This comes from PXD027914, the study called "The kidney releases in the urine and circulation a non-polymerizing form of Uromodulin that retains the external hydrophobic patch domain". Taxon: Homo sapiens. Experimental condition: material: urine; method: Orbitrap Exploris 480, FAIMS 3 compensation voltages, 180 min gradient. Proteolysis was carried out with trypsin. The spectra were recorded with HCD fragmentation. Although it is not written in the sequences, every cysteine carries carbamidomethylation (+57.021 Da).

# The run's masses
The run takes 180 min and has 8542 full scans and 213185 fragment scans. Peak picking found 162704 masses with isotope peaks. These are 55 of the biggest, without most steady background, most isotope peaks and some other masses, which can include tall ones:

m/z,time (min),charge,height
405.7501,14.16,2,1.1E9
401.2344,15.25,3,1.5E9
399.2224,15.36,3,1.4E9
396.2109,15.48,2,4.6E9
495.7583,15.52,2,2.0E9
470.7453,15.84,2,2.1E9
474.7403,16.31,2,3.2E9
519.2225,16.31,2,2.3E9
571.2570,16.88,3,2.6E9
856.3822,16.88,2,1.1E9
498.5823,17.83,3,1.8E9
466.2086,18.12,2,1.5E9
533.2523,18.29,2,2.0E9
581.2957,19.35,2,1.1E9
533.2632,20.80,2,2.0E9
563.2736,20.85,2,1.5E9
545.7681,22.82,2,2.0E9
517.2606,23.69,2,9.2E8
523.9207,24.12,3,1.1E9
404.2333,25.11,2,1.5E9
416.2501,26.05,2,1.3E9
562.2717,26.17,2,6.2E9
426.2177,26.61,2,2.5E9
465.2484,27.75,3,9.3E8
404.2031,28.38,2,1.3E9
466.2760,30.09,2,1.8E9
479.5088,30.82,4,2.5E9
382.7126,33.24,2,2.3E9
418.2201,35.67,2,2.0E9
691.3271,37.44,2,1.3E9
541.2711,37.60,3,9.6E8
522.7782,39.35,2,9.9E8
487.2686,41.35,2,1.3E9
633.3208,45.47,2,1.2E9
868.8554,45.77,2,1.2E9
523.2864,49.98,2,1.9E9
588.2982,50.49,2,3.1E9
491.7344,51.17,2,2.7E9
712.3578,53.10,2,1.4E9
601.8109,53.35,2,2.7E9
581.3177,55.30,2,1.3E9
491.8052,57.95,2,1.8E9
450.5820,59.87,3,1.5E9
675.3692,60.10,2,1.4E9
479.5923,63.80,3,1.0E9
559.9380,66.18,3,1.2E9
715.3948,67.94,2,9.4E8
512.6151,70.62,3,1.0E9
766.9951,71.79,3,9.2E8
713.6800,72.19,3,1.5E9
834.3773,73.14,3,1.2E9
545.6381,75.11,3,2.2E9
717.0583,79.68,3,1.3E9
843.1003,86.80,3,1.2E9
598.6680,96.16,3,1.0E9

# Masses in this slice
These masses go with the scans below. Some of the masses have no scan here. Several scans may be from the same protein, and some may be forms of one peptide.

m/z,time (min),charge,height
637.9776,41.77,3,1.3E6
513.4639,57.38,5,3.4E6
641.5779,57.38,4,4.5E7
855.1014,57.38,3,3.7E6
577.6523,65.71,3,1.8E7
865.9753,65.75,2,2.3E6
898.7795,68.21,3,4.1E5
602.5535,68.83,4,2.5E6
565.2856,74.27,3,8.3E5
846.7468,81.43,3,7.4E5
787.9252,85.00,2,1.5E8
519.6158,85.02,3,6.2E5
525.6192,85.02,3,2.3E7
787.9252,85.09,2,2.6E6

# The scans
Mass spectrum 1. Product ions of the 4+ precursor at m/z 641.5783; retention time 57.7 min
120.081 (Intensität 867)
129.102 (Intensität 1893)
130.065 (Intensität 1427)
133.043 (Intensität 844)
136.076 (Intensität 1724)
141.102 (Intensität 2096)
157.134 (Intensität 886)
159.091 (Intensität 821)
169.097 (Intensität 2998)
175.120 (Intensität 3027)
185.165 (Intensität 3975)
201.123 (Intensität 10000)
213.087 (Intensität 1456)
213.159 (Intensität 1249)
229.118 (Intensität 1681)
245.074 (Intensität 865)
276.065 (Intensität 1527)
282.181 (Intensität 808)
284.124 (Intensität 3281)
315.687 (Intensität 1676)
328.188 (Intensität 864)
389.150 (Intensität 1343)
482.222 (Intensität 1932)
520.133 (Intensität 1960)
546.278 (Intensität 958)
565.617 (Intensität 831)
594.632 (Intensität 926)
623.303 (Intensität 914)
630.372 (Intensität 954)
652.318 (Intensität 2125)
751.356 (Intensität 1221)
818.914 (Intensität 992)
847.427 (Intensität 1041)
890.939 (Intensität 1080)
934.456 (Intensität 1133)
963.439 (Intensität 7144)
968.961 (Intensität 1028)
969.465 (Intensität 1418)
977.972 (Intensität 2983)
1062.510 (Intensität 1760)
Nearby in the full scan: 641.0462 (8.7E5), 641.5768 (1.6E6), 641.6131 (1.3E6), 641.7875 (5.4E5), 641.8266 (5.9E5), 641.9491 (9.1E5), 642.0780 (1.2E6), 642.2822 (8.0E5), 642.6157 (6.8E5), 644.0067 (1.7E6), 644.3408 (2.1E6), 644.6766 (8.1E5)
Top candidate: IVDPAISSSGPAGSYRPYDEGLRR
ID confidence: 90%
Competing matches: none
Source protein: Lysosomal alpha-glucosidase (GAA, P10253)
Fragment annotation: [(136.076, "imm(Y)"), (175.120, "y1"), (185.165, "a2"), (213.159, "b2"), (282.181, "int PAI"), (284.124, "int DPA"), (315.687, "y5^2"), (328.188, "b3"), (546.278, "y14^3"), (623.303, "y17^3"), (630.372, "y5"), (652.318, "y18^3"), (818.914, "y14^2"), (847.427, "y15^2"), (890.939, "y16^2"), (934.456, "y17^2"), (968.961, "y18-H2O^2"), (969.465, "y18-NH3^2"), (977.972, "y18^2")]

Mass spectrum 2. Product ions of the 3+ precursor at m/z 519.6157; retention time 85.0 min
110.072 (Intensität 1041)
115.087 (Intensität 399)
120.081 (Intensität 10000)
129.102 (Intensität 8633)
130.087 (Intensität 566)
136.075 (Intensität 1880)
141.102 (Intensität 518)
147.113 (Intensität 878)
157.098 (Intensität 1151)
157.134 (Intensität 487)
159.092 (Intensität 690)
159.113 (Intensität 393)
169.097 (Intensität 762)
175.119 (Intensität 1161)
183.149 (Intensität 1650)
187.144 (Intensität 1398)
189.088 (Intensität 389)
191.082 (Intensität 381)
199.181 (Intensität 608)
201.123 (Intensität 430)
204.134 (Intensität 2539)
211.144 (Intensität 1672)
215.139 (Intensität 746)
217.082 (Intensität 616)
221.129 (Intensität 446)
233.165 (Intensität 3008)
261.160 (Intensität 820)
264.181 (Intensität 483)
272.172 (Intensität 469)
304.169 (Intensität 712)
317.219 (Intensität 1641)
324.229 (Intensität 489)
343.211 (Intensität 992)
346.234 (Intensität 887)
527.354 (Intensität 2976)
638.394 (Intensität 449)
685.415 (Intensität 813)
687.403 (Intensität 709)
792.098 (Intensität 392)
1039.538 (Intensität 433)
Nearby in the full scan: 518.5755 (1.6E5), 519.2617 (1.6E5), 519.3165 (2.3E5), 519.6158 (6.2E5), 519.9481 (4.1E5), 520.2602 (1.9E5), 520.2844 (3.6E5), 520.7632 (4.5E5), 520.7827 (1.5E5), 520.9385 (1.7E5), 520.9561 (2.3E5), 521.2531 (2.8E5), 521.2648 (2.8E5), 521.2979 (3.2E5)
Top candidate: GVFITN[Ammonia-loss]ETGQPLIGK
ID confidence: 45%
Competing matches: GVFITNETGQ[Ammonia-loss]PLIGK, 25%
Source protein: Lysosomal alpha-glucosidase (GAA, P10253), if the peptide is right
Fragment annotation, taking the likeliest candidate: [(120.081, "imm(F)"), (129.102, "a2"), (130.087, "y1-NH3"), (147.113, "y1"), (157.098, "b2"), (159.113, "y3^2"), (183.149, "int PL-CO"), (187.144, "int IT-CO"), (204.134, "y2"), (211.144, "int PL"), (215.139, "int IT"), (233.165, "int FI-CO"), (261.160, "int FI"), (264.181, "y5^2"), (304.169, "b3"), (317.219, "y3"), (324.229, "int PLI"), (527.354, "y5"), (638.394, "y6-NH3"), (1039.538, "y10")]

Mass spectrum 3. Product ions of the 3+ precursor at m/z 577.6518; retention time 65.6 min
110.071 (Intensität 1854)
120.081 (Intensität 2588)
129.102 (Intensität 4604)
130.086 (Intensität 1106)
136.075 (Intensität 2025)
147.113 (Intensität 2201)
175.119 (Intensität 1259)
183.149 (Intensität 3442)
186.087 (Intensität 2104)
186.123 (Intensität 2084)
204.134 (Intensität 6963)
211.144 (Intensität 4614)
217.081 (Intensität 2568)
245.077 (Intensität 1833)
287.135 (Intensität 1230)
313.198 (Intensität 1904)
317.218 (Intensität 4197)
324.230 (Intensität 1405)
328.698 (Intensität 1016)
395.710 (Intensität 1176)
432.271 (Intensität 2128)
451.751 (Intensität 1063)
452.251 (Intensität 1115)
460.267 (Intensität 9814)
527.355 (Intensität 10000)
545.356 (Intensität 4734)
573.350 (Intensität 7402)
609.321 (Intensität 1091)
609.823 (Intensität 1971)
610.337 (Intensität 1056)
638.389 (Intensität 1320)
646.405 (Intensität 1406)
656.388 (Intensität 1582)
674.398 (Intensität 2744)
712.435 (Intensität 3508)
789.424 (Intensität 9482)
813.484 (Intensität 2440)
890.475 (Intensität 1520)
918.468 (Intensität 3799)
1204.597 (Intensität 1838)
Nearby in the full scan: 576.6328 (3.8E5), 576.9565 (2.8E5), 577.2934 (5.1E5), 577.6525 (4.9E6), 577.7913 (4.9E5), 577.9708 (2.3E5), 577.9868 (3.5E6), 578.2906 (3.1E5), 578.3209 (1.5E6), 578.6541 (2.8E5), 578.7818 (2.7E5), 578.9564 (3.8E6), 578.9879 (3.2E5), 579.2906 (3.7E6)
Top candidate: RGVFITN[Deamidated]ETGQPLIGK
ID confidence: 99%
Competing matches: none
Source protein: Lysosomal alpha-glucosidase (GAA, P10253)
Fragment annotation: [(120.081, "imm(F)"), (129.102, "y1-H2O"), (130.086, "y1-NH3"), (147.113, "y1"), (183.149, "int PL-CO"), (186.087, "int GQ"), (186.123, "y2-H2O"), (204.134, "y2"), (211.144, "int PL"), (217.081, "int TN[Deamidated]"), (245.077, "int N[Deamidated]E"), (287.135, "int TGQ"), (313.198, "b3"), (317.218, "y3"), (324.230, "int PLI"), (328.698, "b6-H2O^2"), (432.271, "a4"), (460.267, "b4"), (527.355, "y5"), (545.356, "a5"), (573.350, "b5"), (638.389, "y6-NH3"), (646.405, "a6"), (656.388, "b6-H2O"), (674.398, "b6"), (712.435, "y7"), (789.424, "b7"), (813.484, "y8"), (890.475, "a8"), (918.468, "b8"), (1204.597, "b11")]

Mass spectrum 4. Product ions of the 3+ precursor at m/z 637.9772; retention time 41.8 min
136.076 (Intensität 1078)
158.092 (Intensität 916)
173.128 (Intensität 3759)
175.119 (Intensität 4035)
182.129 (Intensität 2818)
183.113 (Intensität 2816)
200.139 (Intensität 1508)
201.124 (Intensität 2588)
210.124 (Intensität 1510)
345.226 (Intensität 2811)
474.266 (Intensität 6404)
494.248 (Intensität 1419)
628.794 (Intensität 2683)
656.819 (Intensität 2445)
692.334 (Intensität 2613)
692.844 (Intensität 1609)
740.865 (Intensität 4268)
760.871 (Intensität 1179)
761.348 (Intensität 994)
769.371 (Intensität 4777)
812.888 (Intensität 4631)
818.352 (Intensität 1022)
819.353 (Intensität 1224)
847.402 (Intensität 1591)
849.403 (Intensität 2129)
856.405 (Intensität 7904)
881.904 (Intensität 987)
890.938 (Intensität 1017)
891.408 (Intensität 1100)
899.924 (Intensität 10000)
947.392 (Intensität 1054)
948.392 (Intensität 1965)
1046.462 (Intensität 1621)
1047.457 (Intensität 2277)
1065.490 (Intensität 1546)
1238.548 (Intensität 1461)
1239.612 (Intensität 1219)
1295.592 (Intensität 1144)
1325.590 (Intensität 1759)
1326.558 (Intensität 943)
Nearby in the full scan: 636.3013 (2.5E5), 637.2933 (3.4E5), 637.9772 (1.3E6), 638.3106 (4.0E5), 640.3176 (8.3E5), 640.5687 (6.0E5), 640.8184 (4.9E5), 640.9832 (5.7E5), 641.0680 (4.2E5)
Top candidate: ISSSGPAGSYRPYDEGLR
ID confidence: 99%
Competing matches: none
Source protein: Lysosomal alpha-glucosidase (GAA, P10253)
Fragment annotation: [(136.076, "imm(Y)"), (158.092, "y1-NH3"), (173.128, "a2"), (175.119, "y1"), (183.113, "b2-H2O"), (201.124, "b2"), (345.226, "y3"), (474.266, "y4"), (494.248, "y8-H2O^2"), (656.819, "y11^2"), (692.334, "y12^2"), (740.865, "y13^2"), (760.871, "y14-NH3^2"), (769.371, "y14^2"), (812.888, "y15^2"), (847.402, "y16-H2O^2"), (849.403, "y7"), (856.405, "y16^2"), (891.408, "y17-NH3^2"), (899.924, "y17^2"), (1295.592, "y11-NH3")]

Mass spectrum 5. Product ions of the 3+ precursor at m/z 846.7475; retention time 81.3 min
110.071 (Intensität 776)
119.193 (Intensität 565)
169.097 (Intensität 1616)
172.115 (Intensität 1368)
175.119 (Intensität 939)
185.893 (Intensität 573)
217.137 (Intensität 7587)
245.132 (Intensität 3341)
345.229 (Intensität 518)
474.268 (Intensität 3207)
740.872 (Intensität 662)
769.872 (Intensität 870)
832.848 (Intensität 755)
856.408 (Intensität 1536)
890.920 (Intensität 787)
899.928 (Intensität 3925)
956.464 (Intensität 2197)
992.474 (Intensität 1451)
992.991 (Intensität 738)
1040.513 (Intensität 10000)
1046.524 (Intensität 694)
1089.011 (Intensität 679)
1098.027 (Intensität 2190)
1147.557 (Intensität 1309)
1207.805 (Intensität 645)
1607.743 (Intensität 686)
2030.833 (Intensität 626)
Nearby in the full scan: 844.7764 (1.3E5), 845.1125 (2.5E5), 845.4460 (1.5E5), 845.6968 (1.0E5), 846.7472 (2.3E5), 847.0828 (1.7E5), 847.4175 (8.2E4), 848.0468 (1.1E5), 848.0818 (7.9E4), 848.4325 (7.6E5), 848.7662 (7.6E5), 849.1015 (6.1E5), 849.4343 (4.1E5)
Compared with scan 4, this peptide measures about 626.31 Da heavier. Recurring here: scan 4's y1, y3, y4, y13^2, y16^2 and y17^2.
Top candidate: MIVDPAISSSGPAGSYRPYDEGLR
ID confidence: 90%
Competing matches: none
Source protein: Lysosomal alpha-glucosidase (GAA, P10253)
Fragment annotation: [(169.097, "int PA"), (175.119, "y1"), (217.137, "a2"), (245.132, "b2"), (345.229, "y3"), (474.268, "y4"), (740.872, "y13^2"), (856.408, "y16^2"), (890.920, "y17-H2O^2"), (899.928, "y17^2"), (956.464, "y18^2"), (1040.513, "y20^2"), (1089.011, "b21-NH3^2"), (1098.027, "y21^2"), (1147.557, "y22^2"), (1607.743, "y15-NH3")]

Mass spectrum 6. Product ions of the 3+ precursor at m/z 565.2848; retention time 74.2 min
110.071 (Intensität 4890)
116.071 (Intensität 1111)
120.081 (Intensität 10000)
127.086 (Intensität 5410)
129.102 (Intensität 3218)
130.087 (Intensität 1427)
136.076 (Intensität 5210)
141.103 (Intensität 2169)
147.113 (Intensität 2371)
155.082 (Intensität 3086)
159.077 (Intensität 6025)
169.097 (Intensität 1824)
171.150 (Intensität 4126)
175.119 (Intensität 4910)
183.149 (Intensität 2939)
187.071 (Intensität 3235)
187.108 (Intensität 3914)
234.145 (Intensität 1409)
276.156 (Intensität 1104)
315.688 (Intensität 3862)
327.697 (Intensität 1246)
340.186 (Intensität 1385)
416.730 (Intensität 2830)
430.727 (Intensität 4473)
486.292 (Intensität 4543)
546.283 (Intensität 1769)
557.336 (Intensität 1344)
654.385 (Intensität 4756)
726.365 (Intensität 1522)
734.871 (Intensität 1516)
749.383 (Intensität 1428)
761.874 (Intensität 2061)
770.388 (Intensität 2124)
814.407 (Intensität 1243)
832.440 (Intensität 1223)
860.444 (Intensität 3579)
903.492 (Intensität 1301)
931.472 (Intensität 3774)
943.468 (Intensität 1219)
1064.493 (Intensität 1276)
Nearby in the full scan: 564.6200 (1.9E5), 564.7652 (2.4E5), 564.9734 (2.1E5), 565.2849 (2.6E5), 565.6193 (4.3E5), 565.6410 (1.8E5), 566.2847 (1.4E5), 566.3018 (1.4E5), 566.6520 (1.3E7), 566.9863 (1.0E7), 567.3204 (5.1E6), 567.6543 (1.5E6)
Compared with scan 1, the neutral mass is about 869.45 Da lighter. The peaks in common include scan 1's y1, y5^2 and y14^3.
Top candidate: GPAGSYRPYDEGLRR
ID confidence: 85%
Competing matches: none
Source protein: Lysosomal alpha-glucosidase (GAA, P10253)
Fragment annotation: [(127.086, "a2"), (136.076, "imm(Y)"), (155.082, "b2"), (175.119, "y1"), (315.688, "y5^2"), (546.283, "y14^3"), (734.871, "y12^2"), (761.874, "y13-NH3^2"), (770.388, "y13^2")]

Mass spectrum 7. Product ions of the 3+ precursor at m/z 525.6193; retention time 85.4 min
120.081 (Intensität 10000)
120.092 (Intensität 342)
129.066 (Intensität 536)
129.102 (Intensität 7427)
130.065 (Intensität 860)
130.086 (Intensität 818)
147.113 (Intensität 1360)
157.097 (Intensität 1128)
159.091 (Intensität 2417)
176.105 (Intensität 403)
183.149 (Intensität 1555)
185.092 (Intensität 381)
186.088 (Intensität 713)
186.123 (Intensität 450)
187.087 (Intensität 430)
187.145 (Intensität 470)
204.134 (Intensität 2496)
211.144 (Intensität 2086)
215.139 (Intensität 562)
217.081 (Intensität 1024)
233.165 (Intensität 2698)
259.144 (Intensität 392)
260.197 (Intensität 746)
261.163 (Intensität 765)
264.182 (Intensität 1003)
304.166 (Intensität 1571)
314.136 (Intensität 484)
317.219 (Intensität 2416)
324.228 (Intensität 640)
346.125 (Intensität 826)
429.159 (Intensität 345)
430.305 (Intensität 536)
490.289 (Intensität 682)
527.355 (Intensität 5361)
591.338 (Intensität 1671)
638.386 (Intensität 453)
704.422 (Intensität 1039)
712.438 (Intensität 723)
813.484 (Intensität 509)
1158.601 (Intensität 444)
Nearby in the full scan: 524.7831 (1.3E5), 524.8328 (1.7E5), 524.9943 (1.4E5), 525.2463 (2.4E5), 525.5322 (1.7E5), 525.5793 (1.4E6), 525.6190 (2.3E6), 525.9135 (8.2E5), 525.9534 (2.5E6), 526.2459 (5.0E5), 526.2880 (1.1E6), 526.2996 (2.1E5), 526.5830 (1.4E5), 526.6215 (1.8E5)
Compared with scan 3, this peptide measures about 156.10 Da lighter. Shared peaks include that scan's y1, y2, y3, y5, y7 and y8. Moved by the same mass: scan 3's b3 to 157.097 (b2 here), b4 to 304.166 (b3 here).
Top candidate: GVFITN[Deamidated]ETGQPLIGK
ID confidence: 90%
Competing matches: none
Source protein: Lysosomal alpha-glucosidase (GAA, P10253)
Fragment annotation: [(120.081, "imm(F)"), (129.102, "a2"), (130.086, "y1-NH3"), (147.113, "y1"), (157.097, "b2"), (183.149, "int PL-CO"), (186.088, "int GQ"), (186.123, "y2-H2O"), (187.145, "int IT-CO"), (204.134, "y2"), (211.144, "int PL"), (215.139, "int IT"), (217.081, "int TN[Deamidated]"), (233.165, "int FI-CO"), (261.163, "int FI"), (264.182, "y5^2"), (304.166, "b3"), (317.219, "y3"), (324.228, "int PLI"), (346.125, "int TN[Deamidated]E"), (430.305, "y4"), (527.355, "y5"), (638.386, "y6-NH3"), (712.438, "y7"), (813.484, "y8"), (1158.601, "y11")]

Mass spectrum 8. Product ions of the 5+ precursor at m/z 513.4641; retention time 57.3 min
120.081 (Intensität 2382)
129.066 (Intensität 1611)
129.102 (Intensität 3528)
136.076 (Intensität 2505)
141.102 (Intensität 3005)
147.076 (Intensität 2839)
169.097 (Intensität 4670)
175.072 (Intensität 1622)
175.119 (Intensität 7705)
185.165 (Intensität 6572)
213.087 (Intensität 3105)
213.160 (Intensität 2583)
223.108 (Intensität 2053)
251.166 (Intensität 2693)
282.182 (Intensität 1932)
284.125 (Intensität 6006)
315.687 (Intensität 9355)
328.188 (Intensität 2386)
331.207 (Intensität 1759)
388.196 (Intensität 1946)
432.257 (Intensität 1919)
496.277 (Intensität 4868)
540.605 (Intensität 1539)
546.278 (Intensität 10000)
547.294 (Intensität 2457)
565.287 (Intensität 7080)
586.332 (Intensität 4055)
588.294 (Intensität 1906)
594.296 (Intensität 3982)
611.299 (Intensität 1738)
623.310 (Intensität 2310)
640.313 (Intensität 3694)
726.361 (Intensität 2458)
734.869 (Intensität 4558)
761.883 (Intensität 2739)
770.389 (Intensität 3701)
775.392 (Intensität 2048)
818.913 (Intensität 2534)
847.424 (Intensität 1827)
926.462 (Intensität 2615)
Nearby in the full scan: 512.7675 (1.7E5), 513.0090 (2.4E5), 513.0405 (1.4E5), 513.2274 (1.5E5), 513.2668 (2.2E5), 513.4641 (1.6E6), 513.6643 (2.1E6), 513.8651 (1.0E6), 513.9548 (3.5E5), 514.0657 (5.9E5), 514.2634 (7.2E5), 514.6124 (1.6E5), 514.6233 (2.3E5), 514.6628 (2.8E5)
Same neutral mass as scan 1, in a different charge state and at about the same time. The peaks in common include scan 1's b2, b3, y1, y5^2, y14^2, y14^3, y15^2 and y17^3.
Top candidate: IVDPAISSSGPAGSYRPYDEGLRR
ID confidence: 99%
Competing matches: none
Source protein: Lysosomal alpha-glucosidase (GAA, P10253)
Fragment annotation: [(129.066, "int AG"), (136.076, "imm(Y)"), (141.102, "int PA-CO"), (147.076, "int SS-CO"), (169.097, "int PA"), (175.072, "int SS"), (175.119, "y1"), (185.165, "a2"), (213.087, "int DP"), (213.160, "b2"), (251.166, "y4^2"), (282.182, "int PAI"), (284.125, "int DPA"), (315.687, "y5^2"), (328.188, "b3"), (496.277, "b5"), (546.278, "y14^3"), (565.287, "y15^3"), (594.296, "y16^3"), (623.310, "y17^3"), (726.361, "y12-NH3^2"), (734.869, "y12^2"), (770.389, "y13^2"), (818.913, "y14^2"), (847.424, "y15^2")]

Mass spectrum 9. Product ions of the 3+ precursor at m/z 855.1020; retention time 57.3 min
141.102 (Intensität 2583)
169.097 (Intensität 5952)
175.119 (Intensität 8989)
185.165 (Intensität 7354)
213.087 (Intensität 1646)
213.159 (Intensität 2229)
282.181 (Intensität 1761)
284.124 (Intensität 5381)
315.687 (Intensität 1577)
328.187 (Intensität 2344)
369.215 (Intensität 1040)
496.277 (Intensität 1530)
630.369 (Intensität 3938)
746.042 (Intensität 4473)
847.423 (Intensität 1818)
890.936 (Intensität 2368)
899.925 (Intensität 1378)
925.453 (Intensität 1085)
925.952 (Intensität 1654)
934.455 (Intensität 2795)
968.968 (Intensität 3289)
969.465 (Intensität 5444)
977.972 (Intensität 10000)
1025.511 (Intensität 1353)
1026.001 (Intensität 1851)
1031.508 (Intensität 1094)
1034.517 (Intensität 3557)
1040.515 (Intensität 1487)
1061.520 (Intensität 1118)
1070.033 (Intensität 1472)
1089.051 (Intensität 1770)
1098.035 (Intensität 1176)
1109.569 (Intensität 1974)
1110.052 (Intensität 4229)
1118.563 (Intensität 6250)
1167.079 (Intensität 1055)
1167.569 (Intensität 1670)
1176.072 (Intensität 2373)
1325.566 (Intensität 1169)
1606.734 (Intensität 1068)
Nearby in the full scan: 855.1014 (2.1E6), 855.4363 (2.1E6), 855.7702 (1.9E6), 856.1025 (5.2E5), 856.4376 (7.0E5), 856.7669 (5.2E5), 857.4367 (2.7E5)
The same neutral mass as scan 8, in a different charge state and at about the same time. Recurring here: that scan's b2, b3, b5, y1, y5^2 and y15^2.
Top candidate: IVDPAISSSGPAGSYRPYDEGLRR
ID confidence: 90%
Competing matches: none
Source protein: Lysosomal alpha-glucosidase (GAA, P10253)
Fragment annotation: [(141.102, "int PA-CO"), (169.097, "int PA"), (175.119, "y1"), (185.165, "a2"), (213.087, "int DP"), (213.159, "b2"), (282.181, "int PAI"), (284.124, "int DPA"), (315.687, "y5^2"), (328.187, "b3"), (369.215, "int PAIS"), (496.277, "b5"), (630.369, "y5"), (746.042, "y21^3"), (847.423, "y15^2"), (890.936, "y16^2"), (925.453, "y17-H2O^2"), (925.952, "y17-H2O^2 isotope"), (934.455, "y17^2"), (968.968, "y18-H2O^2"), (969.465, "y18-NH3^2"), (977.972, "y18^2"), (1025.511, "y19-H2O^2"), (1026.001, "y19-NH3^2"), (1034.517, "y19^2"), (1061.520, "y20-NH3^2"), (1070.033, "y20^2"), (1110.052, "y21-NH3^2"), (1118.563, "y21^2"), (1167.569, "y22-NH3^2"), (1176.072, "y22^2")]

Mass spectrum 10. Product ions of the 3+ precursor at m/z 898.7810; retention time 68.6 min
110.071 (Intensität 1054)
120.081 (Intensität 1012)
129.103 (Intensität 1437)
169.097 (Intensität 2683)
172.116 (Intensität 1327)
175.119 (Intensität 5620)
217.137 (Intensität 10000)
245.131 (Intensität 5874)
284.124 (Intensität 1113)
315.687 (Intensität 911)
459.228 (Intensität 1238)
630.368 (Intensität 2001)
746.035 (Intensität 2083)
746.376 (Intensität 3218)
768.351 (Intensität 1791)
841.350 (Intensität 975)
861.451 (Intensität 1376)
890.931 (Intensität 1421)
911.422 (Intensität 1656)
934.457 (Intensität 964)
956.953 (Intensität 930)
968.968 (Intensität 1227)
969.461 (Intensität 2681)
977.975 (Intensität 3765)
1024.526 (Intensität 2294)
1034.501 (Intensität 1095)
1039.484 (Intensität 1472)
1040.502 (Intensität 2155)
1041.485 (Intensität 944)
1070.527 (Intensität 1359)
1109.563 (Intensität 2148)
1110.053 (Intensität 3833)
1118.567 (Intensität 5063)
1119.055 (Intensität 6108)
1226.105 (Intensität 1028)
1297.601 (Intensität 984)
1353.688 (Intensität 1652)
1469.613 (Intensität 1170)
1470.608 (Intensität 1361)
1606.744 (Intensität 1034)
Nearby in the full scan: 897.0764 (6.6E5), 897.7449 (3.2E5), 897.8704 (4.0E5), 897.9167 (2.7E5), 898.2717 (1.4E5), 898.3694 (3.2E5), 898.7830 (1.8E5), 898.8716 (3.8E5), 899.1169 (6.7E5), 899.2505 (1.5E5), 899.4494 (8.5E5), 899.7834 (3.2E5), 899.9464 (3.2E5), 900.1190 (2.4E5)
Relative to scan 9, this peptide measures about 131.04 Da heavier. Recurring here: scan 9's y1, y5, y5^2, y16^2, y17^2, y18^2, y19^2 and y21^2. Shifted by that mass: that scan's b3 to 459.228 (b4 here).
Top candidate: MIVDPAISSSGPAGSYRPYDEGLRR
ID confidence: 90%
Competing matches: none
Source protein: Lysosomal alpha-glucosidase (GAA, P10253)
Fragment annotation: [(169.097, "int PA"), (175.119, "y1"), (217.137, "a2"), (245.131, "b2"), (284.124, "int DPA"), (315.687, "y5^2"), (459.228, "b4"), (630.368, "y5"), (890.931, "y16^2"), (934.457, "y17^2"), (968.968, "y18-H2O^2"), (969.461, "y18-NH3^2"), (977.975, "y18^2"), (1034.501, "y19^2"), (1040.502, "b11-H2O"), (1109.563, "y21-H2O^2"), (1110.053, "y21-NH3^2"), (1118.567, "y21^2")]

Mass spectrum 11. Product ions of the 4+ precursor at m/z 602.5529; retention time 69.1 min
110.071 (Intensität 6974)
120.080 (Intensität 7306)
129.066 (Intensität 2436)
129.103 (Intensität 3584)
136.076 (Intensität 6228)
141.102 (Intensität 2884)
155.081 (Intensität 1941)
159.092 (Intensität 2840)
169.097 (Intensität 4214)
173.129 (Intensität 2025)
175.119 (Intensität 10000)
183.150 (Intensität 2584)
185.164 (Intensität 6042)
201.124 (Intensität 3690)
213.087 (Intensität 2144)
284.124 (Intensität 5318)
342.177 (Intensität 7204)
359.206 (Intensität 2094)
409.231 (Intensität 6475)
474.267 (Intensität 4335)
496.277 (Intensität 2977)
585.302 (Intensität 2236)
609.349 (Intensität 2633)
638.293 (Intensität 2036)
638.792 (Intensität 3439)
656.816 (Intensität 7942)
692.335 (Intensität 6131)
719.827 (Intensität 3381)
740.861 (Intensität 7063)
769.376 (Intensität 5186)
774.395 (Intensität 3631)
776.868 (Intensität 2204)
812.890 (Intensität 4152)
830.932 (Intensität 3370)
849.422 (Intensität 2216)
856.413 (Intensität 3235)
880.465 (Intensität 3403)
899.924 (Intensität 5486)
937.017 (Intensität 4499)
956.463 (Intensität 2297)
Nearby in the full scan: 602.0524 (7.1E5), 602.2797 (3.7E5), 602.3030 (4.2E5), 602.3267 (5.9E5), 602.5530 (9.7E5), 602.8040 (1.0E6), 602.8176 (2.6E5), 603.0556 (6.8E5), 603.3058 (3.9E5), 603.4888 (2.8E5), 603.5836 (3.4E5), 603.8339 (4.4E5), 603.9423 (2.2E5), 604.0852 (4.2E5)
Relative to scan 5, this peptide measures about 131.04 Da lighter. The peaks in common include scan 5's y1, y4, y13^2, y16^2, y17^2 and y18^2.
Top candidate: IVDPAISSSGPAGSYRPYDEGLR
ID confidence: 99%
Competing matches: none
Source protein: Lysosomal alpha-glucosidase (GAA, P10253)
Fragment annotation: [(129.066, "int AG"), (136.076, "imm(Y)"), (141.102, "int PA-CO"), (155.081, "int GP"), (169.097, "int PA"), (173.129, "int IS-CO"), (175.119, "y1"), (185.164, "a2"), (201.124, "int IS"), (213.087, "int DP"), (284.124, "int DPA"), (474.267, "y4"), (496.277, "b5"), (656.816, "y11^2"), (692.335, "y12^2"), (740.861, "y13^2"), (769.376, "y14^2"), (812.890, "y15^2"), (849.422, "y7"), (856.413, "y16^2"), (899.924, "y17^2"), (956.463, "y18^2")]

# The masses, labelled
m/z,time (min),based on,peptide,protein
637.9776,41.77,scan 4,ISSSGPAGSYRPYDEGLR,GAA
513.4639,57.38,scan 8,IVDPAISSSGPAGSYRPYDEGLRR,GAA
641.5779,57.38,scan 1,IVDPAISSSGPAGSYRPYDEGLRR,GAA
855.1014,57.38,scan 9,IVDPAISSSGPAGSYRPYDEGLRR,GAA
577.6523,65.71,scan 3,RGVFITN[Deamidated]ETGQPLIGK,GAA
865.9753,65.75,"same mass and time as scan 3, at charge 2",RGVFITN[Deamidated]ETGQPLIGK,GAA
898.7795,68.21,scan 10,MIVDPAISSSGPAGSYRPYDEGLRR,GAA
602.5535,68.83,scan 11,IVDPAISSSGPAGSYRPYDEGLR,GAA
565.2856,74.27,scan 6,GPAGSYRPYDEGLRR,GAA
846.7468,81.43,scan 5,MIVDPAISSSGPAGSYRPYDEGLR,GAA
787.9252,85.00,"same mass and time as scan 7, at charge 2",GVFITN[Deamidated]ETGQPLIGK,GAA
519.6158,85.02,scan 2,GVFITN[Ammonia-loss]ETGQPLIGK (only a guess),"GAA, if the peptide is right"
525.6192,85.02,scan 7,GVFITN[Deamidated]ETGQPLIGK,GAA
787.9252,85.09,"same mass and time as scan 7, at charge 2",GVFITN[Deamidated]ETGQPLIGK,GAA

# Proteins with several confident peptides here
- Scans 1, 3, 4, 5, 6, 7, 8, 9, 10 and 11: 8 peptides of Lysosomal alpha-glucosidase (GAA, P10253). These scans cover residues 440-479 of its 952 residues. Scan 2 may belong here too.